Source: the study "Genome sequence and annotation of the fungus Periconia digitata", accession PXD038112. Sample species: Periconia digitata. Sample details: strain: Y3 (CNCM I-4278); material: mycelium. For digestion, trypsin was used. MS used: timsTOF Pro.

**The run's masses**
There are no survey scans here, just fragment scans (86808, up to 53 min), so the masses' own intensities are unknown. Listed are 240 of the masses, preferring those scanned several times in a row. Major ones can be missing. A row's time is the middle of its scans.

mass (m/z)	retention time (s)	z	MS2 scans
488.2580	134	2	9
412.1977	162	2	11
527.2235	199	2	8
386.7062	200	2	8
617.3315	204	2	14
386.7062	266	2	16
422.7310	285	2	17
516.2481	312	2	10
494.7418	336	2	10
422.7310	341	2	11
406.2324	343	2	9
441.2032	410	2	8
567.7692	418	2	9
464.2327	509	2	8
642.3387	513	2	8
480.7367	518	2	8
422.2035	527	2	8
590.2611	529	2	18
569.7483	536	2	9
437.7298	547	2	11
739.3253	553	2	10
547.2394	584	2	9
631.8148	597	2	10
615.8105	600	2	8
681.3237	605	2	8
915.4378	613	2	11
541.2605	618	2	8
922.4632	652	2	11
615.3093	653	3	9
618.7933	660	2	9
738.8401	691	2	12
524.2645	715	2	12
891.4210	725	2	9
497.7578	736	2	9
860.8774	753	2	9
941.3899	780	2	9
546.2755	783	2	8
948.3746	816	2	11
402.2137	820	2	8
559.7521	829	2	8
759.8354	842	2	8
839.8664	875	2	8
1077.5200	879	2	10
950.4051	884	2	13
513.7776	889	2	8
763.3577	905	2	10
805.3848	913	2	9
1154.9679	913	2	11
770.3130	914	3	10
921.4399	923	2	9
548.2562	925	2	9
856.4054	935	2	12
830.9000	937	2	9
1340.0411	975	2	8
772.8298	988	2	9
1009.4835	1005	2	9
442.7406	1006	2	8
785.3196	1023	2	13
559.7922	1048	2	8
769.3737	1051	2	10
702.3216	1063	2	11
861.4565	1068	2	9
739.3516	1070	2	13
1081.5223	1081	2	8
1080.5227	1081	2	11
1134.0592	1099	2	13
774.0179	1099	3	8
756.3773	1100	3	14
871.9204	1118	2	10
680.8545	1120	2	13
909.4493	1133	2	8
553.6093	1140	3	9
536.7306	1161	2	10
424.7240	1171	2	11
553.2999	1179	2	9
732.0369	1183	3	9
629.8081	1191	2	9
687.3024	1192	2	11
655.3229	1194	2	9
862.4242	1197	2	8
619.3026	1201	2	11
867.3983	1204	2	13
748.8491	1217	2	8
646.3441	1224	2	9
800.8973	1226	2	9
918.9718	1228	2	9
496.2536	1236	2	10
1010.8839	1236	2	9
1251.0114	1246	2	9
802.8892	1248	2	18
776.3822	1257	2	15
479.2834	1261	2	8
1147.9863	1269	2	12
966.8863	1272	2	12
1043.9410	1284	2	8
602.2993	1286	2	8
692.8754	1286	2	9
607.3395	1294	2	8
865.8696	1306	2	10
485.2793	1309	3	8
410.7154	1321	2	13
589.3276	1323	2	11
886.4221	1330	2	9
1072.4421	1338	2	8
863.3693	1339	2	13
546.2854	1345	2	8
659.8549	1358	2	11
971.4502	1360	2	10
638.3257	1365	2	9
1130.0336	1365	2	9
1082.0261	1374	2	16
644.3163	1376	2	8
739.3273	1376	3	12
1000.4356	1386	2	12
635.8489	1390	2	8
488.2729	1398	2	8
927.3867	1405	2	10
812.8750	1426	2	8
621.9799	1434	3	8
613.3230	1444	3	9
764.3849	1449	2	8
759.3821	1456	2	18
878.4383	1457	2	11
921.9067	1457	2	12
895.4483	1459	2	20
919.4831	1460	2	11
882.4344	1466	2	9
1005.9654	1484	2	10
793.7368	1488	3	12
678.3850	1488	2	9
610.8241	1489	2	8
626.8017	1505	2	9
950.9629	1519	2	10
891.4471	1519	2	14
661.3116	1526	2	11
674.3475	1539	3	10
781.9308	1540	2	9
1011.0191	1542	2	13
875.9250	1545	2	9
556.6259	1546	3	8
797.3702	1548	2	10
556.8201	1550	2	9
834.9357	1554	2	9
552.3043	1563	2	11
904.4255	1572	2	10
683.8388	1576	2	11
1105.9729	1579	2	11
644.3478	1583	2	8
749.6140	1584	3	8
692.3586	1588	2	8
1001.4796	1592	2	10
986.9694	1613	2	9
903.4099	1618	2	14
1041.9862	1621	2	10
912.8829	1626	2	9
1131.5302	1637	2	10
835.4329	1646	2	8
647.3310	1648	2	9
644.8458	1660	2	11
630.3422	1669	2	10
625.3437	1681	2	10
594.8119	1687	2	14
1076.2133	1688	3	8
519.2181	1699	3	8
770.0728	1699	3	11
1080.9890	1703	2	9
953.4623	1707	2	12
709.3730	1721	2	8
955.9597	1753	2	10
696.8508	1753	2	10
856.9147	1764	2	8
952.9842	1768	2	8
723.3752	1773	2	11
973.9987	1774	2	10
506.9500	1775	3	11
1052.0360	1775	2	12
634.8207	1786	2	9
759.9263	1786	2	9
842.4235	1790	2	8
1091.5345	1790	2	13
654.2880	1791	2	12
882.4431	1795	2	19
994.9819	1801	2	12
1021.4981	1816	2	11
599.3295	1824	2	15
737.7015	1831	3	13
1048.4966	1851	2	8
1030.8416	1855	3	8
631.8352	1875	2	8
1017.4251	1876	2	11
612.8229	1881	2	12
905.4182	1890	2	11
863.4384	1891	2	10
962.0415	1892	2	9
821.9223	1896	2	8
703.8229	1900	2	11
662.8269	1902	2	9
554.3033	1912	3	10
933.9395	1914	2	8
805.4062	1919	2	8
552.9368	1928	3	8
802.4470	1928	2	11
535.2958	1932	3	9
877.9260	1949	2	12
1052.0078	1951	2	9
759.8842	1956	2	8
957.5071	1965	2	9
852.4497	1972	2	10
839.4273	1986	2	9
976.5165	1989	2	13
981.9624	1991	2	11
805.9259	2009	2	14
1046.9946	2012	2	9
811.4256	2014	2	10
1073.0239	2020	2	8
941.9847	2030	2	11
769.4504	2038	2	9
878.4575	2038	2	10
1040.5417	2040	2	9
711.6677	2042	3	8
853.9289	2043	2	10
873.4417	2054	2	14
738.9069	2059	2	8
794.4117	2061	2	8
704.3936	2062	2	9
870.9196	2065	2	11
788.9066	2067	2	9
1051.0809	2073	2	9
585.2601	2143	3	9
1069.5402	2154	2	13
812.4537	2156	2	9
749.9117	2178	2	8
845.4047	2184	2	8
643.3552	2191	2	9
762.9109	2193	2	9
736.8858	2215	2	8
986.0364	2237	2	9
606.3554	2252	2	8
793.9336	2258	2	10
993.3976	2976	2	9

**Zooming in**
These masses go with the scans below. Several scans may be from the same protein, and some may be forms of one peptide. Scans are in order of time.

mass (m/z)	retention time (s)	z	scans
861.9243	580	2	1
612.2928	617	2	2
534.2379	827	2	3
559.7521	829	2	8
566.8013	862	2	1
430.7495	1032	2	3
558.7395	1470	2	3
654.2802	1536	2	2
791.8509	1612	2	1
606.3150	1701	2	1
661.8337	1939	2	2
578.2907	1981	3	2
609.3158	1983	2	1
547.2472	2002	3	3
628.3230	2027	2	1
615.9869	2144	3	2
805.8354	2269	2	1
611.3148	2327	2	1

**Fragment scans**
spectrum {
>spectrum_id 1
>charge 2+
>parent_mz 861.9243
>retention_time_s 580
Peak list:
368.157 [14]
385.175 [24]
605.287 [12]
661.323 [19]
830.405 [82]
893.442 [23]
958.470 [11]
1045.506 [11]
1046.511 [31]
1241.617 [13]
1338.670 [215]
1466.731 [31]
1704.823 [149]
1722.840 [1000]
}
Peaks accounted for: {"368.157": "b3-NH3", "661.323": "b6-NH3", "830.405": "y7", "893.442": "b8", "958.470": "y8", "1045.506": "y9", "1241.617": "y11", "1338.670": "y12", "1466.731": "y13", "1722.840": "precursor"}
Proposed peptide: QQQPPVSQPQSQSQR
Estimated confidence: 90%
Other possibilities: none close

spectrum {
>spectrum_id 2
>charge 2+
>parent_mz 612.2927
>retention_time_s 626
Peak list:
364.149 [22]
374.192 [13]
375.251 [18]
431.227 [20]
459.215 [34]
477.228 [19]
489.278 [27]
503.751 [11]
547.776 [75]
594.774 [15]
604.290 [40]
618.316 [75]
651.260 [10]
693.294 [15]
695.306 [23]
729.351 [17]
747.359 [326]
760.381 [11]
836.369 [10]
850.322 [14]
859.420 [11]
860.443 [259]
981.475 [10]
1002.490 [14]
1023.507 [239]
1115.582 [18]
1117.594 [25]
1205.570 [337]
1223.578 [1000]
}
Peaks accounted for: {"364.149": "b3", "477.228": "b4", "489.278": "y4", "503.751": "y8-NH3^2", "547.776": "y9^2", "618.316": "y5", "729.351": "y6-H2O", "747.359": "y6", "860.443": "y7", "1023.507": "y8", "1223.578": "precursor"}
Proposed peptide: EAYLEEDAKR
Estimated confidence: 99%
Other possibilities: none close

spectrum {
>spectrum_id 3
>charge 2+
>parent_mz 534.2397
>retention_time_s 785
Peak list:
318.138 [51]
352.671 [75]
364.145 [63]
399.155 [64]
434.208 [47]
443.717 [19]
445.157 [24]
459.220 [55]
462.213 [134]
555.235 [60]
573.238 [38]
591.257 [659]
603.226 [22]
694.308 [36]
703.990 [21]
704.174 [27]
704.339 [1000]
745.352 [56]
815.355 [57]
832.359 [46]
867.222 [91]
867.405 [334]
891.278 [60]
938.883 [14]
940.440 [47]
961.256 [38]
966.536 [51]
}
Relative to scan 2, this peptide measures about 156.11 Da lighter. Recurring here: that scan's b3. Moved by the same mass: that scan's y5 to 462.213 (y4 here), y6 to 591.257 (y5 here), y7 to 704.339 (y6 here), y8 to 867.405 (y7 here).
Peaks accounted for: {"352.671": "y6^2", "364.145": "b3", "434.208": "y7^2", "459.220": "b4-H2O", "462.213": "y4", "573.238": "y5-H2O", "591.257": "y5", "704.339": "y6", "867.405": "y7"}
Proposed peptide: EAYLEEDAK
Estimated confidence: 99%
Other possibilities: none close

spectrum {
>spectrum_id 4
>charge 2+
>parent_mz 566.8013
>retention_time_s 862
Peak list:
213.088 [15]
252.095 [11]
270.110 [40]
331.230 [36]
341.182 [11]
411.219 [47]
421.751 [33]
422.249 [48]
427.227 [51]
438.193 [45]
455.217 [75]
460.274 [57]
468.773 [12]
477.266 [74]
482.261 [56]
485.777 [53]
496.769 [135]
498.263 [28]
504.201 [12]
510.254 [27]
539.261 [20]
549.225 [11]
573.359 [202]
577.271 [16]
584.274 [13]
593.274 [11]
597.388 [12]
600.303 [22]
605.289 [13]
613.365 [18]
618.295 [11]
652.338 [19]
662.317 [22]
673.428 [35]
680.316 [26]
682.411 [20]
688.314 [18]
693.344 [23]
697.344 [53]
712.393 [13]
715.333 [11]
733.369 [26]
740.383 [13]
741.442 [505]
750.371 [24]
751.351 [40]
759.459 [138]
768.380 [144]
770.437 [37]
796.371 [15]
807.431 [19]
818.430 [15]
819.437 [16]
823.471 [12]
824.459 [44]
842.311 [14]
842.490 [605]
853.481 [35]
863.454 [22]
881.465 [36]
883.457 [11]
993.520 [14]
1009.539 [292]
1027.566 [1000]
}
Peaks accounted for: nothing assigned
Proposed peptide: no confident match

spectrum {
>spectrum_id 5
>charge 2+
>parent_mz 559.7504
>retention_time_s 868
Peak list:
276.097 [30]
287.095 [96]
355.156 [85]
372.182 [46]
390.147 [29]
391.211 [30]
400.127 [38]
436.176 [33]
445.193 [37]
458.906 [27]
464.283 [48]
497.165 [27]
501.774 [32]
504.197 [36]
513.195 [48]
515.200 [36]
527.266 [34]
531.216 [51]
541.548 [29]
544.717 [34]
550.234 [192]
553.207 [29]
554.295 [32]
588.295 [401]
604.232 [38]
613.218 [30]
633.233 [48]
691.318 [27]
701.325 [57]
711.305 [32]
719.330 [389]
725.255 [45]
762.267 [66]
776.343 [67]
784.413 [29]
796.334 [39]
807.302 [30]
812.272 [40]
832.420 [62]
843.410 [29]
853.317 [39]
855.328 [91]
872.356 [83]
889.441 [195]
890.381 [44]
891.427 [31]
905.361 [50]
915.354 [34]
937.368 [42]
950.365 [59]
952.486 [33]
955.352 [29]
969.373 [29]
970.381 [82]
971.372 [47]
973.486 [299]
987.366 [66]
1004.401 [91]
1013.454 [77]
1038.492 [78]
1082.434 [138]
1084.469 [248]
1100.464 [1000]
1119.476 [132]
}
Peaks accounted for: {"287.095": "b3", "372.182": "y3-H2O", "531.216": "b5", "588.295": "y5", "701.325": "y6-H2O", "711.305": "b7-H2O", "719.330": "y6", "832.420": "y7", "889.441": "y8"}
Proposed peptide: DNGLMTPQDK
Estimated confidence: 90%
Other possibilities: none close

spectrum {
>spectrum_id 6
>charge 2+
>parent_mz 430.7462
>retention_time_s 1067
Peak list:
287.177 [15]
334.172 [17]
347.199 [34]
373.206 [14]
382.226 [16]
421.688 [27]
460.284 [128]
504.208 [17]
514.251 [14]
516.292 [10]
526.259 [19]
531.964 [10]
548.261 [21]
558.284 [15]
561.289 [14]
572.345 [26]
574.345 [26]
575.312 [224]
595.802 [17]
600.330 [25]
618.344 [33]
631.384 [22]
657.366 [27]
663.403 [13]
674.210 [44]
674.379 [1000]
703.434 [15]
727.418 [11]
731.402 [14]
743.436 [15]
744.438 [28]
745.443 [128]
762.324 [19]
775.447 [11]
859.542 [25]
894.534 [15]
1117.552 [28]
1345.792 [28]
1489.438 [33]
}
Peaks accounted for: nothing assigned
Proposed peptide: unidentified

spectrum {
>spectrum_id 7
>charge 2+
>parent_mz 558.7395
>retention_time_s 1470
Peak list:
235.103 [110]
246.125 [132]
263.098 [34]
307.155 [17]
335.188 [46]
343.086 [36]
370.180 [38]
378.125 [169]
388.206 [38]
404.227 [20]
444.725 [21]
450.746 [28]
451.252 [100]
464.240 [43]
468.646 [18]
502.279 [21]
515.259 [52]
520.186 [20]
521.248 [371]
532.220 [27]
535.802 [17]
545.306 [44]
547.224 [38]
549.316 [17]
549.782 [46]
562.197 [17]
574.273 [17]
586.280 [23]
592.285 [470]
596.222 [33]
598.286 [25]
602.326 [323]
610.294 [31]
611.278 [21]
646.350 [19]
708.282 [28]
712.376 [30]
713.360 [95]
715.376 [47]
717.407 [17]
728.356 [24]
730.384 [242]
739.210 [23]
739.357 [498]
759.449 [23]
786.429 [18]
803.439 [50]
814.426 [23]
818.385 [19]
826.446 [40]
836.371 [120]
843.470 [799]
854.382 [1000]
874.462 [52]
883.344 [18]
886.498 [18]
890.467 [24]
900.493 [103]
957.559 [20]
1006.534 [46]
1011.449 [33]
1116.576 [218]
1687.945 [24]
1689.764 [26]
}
Peaks accounted for: {"235.103": "a2", "263.098": "b2", "335.188": "y3", "370.180": "y7^2", "378.125": "b3", "464.240": "y4", "521.248": "y5", "574.273": "y6-H2O", "592.285": "y6", "596.222": "b5", "739.357": "y7", "836.371": "y8-H2O", "854.382": "y8", "883.344": "b8"}
Proposed peptide: DFDFAGETSK
Estimated confidence: 99%
Other possibilities: none close

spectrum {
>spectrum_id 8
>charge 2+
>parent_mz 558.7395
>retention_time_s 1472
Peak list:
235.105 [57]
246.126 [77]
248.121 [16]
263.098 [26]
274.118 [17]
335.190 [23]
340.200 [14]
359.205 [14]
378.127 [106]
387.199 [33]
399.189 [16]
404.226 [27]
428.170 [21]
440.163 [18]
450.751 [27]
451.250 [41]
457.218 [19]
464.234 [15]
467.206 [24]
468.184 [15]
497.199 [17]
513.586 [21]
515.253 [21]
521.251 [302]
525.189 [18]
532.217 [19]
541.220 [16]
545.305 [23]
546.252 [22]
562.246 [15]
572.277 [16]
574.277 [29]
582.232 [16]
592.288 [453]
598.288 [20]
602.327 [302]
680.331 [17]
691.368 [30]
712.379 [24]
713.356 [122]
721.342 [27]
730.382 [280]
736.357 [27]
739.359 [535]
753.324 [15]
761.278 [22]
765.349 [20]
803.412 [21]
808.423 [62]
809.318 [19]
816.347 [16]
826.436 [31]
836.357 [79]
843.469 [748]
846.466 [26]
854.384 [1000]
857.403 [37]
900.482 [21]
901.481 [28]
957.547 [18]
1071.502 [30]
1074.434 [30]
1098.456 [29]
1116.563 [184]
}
The same precursor as scan 7 and at about the same time. The peaks in common include scan 7's b2, b3, y3, y4, y5, y6, y7 and y8.
Peaks accounted for: {"235.105": "a2", "263.098": "b2", "335.190": "y3", "378.127": "b3", "464.234": "y4", "497.199": "a4", "521.251": "y5", "525.189": "b4", "574.277": "y6-H2O", "592.288": "y6", "721.342": "y7-H2O", "739.359": "y7", "836.357": "y8-H2O", "854.384": "y8"}
Proposed peptide: DFDFAGETSK
Estimated confidence: 99%
Other possibilities: none close

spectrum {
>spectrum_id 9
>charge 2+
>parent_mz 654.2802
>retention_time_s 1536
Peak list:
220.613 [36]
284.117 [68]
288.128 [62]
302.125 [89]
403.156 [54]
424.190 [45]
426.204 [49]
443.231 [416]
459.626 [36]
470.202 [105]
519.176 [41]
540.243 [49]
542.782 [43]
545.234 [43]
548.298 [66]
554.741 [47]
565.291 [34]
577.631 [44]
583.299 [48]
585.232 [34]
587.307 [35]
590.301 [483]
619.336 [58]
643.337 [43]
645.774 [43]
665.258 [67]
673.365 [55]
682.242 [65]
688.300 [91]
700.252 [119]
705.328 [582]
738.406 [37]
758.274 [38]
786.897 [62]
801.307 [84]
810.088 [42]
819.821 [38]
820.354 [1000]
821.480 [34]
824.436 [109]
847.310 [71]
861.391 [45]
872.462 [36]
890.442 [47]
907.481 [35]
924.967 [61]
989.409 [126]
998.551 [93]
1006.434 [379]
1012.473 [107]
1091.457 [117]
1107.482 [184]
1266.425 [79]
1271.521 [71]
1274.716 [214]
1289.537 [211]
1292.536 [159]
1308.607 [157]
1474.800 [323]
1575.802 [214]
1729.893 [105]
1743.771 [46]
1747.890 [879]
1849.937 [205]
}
Peaks accounted for: {"403.156": "TWD internal", "426.204": "y4-NH3", "443.231": "y4", "470.202": "b4-H2O", "545.234": "y9-H2O^2", "585.232": "b5-H2O", "590.301": "y5", "645.774": "precursor-NH3^2", "688.300": "y6-NH3", "700.252": "b6-H2O", "705.328": "y6", "820.354": "y7", "989.409": "y8-NH3", "1006.434": "y8", "1107.482": "y9"}
Proposed peptide: EATWDDFPNGR
Estimated confidence: 99%
Other possibilities: none close

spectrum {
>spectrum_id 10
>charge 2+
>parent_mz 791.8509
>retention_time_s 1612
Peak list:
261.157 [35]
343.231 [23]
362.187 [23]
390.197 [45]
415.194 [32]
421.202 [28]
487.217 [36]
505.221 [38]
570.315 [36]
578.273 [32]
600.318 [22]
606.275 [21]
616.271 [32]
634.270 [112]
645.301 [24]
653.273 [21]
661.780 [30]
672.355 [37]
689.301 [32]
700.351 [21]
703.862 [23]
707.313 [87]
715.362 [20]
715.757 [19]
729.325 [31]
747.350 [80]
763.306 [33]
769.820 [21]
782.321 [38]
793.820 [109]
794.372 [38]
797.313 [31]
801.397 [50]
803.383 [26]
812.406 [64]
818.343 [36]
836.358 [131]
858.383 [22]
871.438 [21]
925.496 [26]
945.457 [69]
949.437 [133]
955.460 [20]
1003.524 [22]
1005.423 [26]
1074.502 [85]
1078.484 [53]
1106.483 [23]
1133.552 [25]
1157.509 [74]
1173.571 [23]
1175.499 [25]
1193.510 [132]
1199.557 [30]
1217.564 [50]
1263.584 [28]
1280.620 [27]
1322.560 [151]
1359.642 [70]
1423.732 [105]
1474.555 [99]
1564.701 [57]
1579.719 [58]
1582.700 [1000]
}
Peaks accounted for: {"261.157": "b2", "390.197": "b3", "487.217": "b4-H2O", "505.221": "b4", "578.273": "y6", "606.275": "a5", "634.270": "b5", "653.273": "y12-NH3^2", "661.780": "y12^2", "689.301": "y7-H2O", "707.313": "y7", "747.350": "b6", "818.343": "y8-H2O", "836.358": "y8", "858.383": "b7-H2O", "949.437": "y9", "1005.423": "b8", "1078.484": "y10", "1106.483": "b9", "1175.499": "y11-H2O", "1193.510": "y11", "1322.560": "y12", "1582.700": "precursor"}
Proposed peptide: FLEDEIEETGASDK
Estimated confidence: 99%
Other possibilities: none close

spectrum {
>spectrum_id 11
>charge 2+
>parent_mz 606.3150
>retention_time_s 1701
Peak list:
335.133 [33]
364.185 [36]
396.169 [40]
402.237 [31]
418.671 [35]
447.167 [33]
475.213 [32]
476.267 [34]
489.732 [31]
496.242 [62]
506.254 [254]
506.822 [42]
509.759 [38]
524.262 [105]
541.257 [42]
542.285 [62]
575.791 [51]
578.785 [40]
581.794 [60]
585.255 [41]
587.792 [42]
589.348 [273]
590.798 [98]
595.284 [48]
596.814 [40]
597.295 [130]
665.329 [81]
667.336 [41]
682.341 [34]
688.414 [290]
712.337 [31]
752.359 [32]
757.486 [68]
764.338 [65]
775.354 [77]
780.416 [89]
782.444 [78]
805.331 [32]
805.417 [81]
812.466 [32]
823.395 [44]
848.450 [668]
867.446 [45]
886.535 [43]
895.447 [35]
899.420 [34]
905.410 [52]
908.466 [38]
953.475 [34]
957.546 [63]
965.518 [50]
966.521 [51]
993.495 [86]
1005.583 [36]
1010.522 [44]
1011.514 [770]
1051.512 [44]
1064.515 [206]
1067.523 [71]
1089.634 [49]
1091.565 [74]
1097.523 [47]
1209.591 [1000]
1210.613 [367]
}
Peaks accounted for: {"364.185": "b3", "476.267": "y4", "506.254": "y8^2", "589.348": "y5", "688.414": "y6", "848.450": "y7", "993.495": "y8-H2O", "1011.514": "y8"}
Proposed peptide: SIYC(cam)VIEVTK
Estimated confidence: 99%
Other possibilities: none close

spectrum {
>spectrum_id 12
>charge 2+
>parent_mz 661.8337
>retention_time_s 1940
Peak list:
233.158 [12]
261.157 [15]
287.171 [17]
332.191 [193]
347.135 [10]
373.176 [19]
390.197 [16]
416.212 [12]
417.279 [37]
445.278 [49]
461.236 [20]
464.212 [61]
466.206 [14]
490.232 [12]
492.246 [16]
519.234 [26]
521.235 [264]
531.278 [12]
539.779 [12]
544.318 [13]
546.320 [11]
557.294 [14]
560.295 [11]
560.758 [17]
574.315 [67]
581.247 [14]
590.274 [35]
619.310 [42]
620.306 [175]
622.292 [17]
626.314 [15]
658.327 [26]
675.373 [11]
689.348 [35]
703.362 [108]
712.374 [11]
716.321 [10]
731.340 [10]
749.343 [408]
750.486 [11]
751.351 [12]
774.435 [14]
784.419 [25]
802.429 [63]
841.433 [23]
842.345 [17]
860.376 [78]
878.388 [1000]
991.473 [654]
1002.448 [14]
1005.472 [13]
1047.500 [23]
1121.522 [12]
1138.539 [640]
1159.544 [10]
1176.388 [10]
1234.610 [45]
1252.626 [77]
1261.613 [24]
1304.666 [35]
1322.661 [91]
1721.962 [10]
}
Peaks accounted for: nothing assigned
Proposed peptide: not identified

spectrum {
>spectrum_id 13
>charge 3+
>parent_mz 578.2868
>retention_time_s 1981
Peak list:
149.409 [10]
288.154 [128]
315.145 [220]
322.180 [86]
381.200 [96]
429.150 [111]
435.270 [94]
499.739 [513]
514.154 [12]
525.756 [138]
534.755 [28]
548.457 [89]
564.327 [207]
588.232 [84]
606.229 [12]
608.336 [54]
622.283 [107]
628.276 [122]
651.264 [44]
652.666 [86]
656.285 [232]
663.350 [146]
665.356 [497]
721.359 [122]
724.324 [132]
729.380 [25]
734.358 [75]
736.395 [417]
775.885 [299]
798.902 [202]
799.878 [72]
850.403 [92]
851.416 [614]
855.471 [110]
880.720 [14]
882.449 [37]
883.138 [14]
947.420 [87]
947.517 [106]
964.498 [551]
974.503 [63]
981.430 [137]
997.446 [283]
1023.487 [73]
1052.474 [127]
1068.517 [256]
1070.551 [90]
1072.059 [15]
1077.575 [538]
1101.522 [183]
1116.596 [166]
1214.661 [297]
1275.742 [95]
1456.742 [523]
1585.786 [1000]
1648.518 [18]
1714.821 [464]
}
Peaks accounted for: {"322.180": "y2", "435.270": "y3", "525.756": "b9-H2O^2", "534.755": "b9^2", "628.276": "a5", "656.285": "b5", "663.350": "y11-NH3^2", "665.356": "y5", "736.395": "y6", "851.416": "y7", "882.449": "b7", "964.498": "y8", "1068.517": "b9", "1077.575": "y9", "1214.661": "y10", "1456.742": "y12", "1585.786": "y13"}
Proposed peptide: FENQHLLDATEIFR
Estimated confidence: 99%
Other possibilities: none close

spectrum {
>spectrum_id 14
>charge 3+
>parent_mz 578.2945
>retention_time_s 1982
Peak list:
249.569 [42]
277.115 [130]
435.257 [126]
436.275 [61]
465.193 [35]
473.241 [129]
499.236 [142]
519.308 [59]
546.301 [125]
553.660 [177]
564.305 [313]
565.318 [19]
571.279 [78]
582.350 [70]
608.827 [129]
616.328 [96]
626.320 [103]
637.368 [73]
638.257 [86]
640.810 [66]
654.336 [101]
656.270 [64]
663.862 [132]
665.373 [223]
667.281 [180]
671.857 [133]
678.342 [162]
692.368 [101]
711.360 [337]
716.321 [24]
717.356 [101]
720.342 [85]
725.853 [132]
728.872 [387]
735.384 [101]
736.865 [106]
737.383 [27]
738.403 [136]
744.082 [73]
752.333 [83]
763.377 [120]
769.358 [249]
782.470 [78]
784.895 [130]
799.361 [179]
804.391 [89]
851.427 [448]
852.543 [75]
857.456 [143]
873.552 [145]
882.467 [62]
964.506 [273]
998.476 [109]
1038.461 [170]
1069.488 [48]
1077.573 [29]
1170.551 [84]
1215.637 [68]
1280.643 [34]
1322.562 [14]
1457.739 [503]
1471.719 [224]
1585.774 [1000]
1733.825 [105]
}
The same precursor as scan 13 and at about the same time. Recurring here: scan 13's b5, y7, y8, y9 and y13.
Peaks accounted for: {"277.115": "b2", "499.236": "b8^2", "546.301": "y4-H2O", "564.305": "y4", "638.257": "b5-H2O", "640.810": "b11-H2O^2", "656.270": "b5", "665.373": "y5", "671.857": "y11^2", "728.872": "y12^2", "752.333": "b6-NH3", "769.358": "b6", "784.895": "y13-NH3^2", "851.427": "y7", "964.506": "y8", "1077.573": "y9", "1585.774": "y13"}
Proposed peptide: FENQHLLDATEIFR
Estimated confidence: 99%
Other possibilities: none close

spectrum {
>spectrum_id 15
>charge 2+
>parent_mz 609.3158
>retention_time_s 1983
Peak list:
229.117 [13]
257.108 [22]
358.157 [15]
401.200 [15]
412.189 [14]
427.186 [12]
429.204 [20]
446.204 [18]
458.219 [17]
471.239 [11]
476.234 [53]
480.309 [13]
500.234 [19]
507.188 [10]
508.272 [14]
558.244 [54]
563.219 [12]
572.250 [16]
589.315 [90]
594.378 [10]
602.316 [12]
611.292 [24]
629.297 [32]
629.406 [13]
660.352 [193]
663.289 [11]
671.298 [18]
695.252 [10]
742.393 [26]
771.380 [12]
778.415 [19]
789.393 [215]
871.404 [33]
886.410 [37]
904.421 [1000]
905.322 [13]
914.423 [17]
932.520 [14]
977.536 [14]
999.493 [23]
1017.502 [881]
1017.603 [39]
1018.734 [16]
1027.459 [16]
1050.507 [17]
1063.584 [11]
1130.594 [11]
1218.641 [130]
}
Peaks accounted for: {"229.117": "ID internal", "358.157": "IDE internal", "458.219": "y4-H2O", "471.239": "LIDE internal", "476.234": "y4", "589.315": "y5", "660.352": "y6", "742.393": "b7", "771.380": "y7-H2O", "789.393": "y7", "886.410": "y8-H2O", "904.421": "y8", "999.493": "y9-H2O", "1017.502": "y9", "1130.594": "y10"}
Proposed peptide: SLIDEALEEAK
Estimated confidence: 99%
Other possibilities: none close

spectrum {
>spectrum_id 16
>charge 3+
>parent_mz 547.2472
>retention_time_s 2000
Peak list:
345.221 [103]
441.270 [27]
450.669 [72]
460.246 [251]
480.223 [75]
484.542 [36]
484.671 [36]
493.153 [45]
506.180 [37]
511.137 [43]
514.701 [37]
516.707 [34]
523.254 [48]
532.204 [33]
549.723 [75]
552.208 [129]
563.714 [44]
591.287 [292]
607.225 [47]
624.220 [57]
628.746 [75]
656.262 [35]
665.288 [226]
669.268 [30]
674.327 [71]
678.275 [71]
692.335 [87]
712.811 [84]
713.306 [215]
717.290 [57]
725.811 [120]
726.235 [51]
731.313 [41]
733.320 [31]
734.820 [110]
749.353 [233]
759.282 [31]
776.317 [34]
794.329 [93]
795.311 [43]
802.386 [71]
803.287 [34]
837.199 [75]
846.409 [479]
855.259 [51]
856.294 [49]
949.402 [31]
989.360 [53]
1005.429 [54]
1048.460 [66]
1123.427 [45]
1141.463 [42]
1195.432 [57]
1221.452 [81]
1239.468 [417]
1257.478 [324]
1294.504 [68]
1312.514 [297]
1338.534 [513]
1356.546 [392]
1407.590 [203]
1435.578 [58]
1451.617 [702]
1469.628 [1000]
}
Peaks accounted for: nothing assigned
Proposed peptide: no reliable match

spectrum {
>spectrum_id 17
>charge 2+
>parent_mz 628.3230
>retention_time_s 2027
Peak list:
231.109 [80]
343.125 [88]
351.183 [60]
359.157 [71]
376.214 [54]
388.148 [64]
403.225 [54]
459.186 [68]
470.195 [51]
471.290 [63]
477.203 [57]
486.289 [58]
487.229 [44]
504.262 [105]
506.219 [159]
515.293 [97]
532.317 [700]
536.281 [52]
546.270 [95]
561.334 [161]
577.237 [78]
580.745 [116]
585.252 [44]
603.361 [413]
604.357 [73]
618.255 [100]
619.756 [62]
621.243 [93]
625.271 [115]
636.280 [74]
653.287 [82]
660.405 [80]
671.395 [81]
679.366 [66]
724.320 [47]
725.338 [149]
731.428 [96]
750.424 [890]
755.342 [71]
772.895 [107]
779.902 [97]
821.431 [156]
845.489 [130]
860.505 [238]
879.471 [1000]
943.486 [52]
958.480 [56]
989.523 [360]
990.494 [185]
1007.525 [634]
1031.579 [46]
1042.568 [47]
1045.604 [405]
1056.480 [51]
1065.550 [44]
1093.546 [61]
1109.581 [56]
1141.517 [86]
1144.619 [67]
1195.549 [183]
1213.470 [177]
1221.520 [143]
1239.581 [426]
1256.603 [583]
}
Peaks accounted for: {"231.109": "b2-H2O", "504.262": "y8^2", "506.219": "b4", "515.293": "y4-NH3", "532.317": "y4", "546.270": "y9-NH3^2", "603.361": "y5", "653.287": "b5", "724.320": "b6", "750.424": "y6", "879.471": "y7", "989.523": "y8-H2O", "990.494": "y8-NH3", "1007.525": "y8"}
Proposed peptide: FTQEFAPLFR
Estimated confidence: 99%
Other possibilities: none close

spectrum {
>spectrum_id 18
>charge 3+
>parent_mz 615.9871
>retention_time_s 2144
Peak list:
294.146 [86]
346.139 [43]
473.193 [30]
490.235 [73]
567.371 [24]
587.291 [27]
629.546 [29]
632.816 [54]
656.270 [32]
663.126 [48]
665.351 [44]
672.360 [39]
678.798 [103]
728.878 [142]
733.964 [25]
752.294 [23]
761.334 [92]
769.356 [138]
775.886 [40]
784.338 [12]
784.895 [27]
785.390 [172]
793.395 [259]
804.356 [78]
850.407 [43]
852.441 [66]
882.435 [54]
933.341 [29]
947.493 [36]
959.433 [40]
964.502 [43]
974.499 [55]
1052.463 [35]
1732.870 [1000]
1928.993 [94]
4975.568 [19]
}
Relative to scan 14, the neutral mass is about 113.08 Da heavier. Recurring here: scan 14's y8 and y12^2. Moved by the same mass: scan 14's b5 to 769.356 (b6 here), b6 to 882.435 (b7 here).
Peaks accounted for: {"632.816": "b11-H2O^2", "665.351": "y5", "728.878": "y12^2", "769.356": "b6", "784.895": "y13-NH3^2", "793.395": "y13^2", "882.435": "b7", "947.493": "y8-NH3", "964.502": "y8", "1732.870": "y14"}
Proposed peptide: IFENQHLLDATEIFR
Estimated confidence: 90%
Other possibilities: none close

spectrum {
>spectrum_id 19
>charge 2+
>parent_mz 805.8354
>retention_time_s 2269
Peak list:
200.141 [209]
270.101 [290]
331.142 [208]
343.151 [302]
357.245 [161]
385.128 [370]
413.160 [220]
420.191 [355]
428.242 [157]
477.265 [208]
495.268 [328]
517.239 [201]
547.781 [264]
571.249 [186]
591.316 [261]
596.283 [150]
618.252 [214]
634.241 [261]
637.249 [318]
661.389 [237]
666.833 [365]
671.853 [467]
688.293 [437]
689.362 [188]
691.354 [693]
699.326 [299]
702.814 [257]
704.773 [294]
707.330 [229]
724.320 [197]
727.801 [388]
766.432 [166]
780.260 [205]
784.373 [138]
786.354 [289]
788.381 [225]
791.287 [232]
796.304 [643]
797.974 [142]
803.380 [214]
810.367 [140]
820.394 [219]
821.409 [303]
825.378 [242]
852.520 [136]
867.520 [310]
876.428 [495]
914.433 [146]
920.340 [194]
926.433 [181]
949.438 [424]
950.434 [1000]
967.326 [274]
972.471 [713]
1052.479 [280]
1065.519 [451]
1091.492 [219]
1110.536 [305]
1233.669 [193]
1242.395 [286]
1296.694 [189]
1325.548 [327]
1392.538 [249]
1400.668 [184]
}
Peaks accounted for: nothing assigned
Proposed peptide: unknown

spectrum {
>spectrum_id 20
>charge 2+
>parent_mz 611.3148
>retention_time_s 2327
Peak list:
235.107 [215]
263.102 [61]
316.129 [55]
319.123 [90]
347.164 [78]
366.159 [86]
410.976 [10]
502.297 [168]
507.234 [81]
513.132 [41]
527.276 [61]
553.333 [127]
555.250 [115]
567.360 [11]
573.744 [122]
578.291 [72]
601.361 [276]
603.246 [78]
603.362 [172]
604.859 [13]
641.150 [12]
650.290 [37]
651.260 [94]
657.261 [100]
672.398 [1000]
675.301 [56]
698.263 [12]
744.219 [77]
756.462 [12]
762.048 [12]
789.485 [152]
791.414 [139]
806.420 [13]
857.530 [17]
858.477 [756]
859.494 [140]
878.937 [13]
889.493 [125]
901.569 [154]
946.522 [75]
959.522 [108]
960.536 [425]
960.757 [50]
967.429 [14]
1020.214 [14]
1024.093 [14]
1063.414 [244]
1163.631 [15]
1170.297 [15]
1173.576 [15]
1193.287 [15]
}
Peaks accounted for: {"235.107": "a2", "263.102": "b2", "502.297": "y4", "601.361": "y5", "603.246": "b5-H2O", "672.398": "y6", "858.477": "y7", "959.522": "y8"}
Proposed peptide: DFTWAVDLVR
Estimated confidence: 99%
Other possibilities: none close

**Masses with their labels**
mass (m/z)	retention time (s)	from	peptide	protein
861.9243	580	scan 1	QQQPPVSQPQSQSQR	mRNA decay factor PAT1 domain-containing protein (A0A9W4XQF4)
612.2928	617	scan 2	EAYLEEDAKR	mRNA decay factor PAT1 domain-containing protein (A0A9W4XQF4)
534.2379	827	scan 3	EAYLEEDAK	mRNA decay factor PAT1 domain-containing protein (A0A9W4XQF4)
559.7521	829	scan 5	DNGLMTPQDK	mRNA decay factor PAT1 domain-containing protein (A0A9W4XQF4)
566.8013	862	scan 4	unlabelled	-
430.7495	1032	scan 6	unlabelled	-
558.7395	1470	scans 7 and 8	DFDFAGETSK	mRNA decay factor PAT1 domain-containing protein (A0A9W4XQF4)
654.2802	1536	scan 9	EATWDDFPNGR	MTHFR SAM-binding regulatory domain-containing protein (A0A9W4XF11)
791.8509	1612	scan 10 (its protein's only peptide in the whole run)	FLEDEIEETGASDK	Sorting nexin-12 (A0A9W4UGG3) (rests on one peptide)
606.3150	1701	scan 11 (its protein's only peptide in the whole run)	SIYC(cam)VIEVTK	O-methyltransferase domain-containing protein (A0A9W4UR35) (rests on one peptide)
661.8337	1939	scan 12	unlabelled	-
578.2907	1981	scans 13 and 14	FENQHLLDATEIFR	Cornichon (A0A9W4UJJ7)
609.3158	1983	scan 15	SLIDEALEEAK	MTHFR SAM-binding regulatory domain-containing protein (A0A9W4XF11)
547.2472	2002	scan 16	unlabelled	-
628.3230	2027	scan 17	FTQEFAPLFR	SHSP domain-containing protein (A0A9W4XX07)
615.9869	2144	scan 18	IFENQHLLDATEIFR	Cornichon (A0A9W4UJJ7)
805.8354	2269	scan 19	unlabelled	-
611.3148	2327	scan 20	DFTWAVDLVR	MTHFR SAM-binding regulatory domain-containing protein (A0A9W4XF11)

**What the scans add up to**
- Scans 1, 2, 3, 5, 7 and 8: 5 peptides of mRNA decay factor PAT1 domain-containing protein (PDIGIT_LOCUS1906, A0A9W4XQF4). These scans cover residues 78-87, 287-301, 374-383 and 396-405 of its 853 residues.
- Scans 9, 15 and 20: 3 peptides of MTHFR SAM-binding regulatory domain-containing protein (PDIGIT_LOCUS2486, A0A9W4XF11). These scans cover residues 91-101, 135-144 and 409-419 of its 657 residues.
- Scans 13, 14 and 18: 2 peptides of Cornichon (PDIGIT_LOCUS9146, A0A9W4UJJ7). These scans cover residues 87-101 of its 138 residues.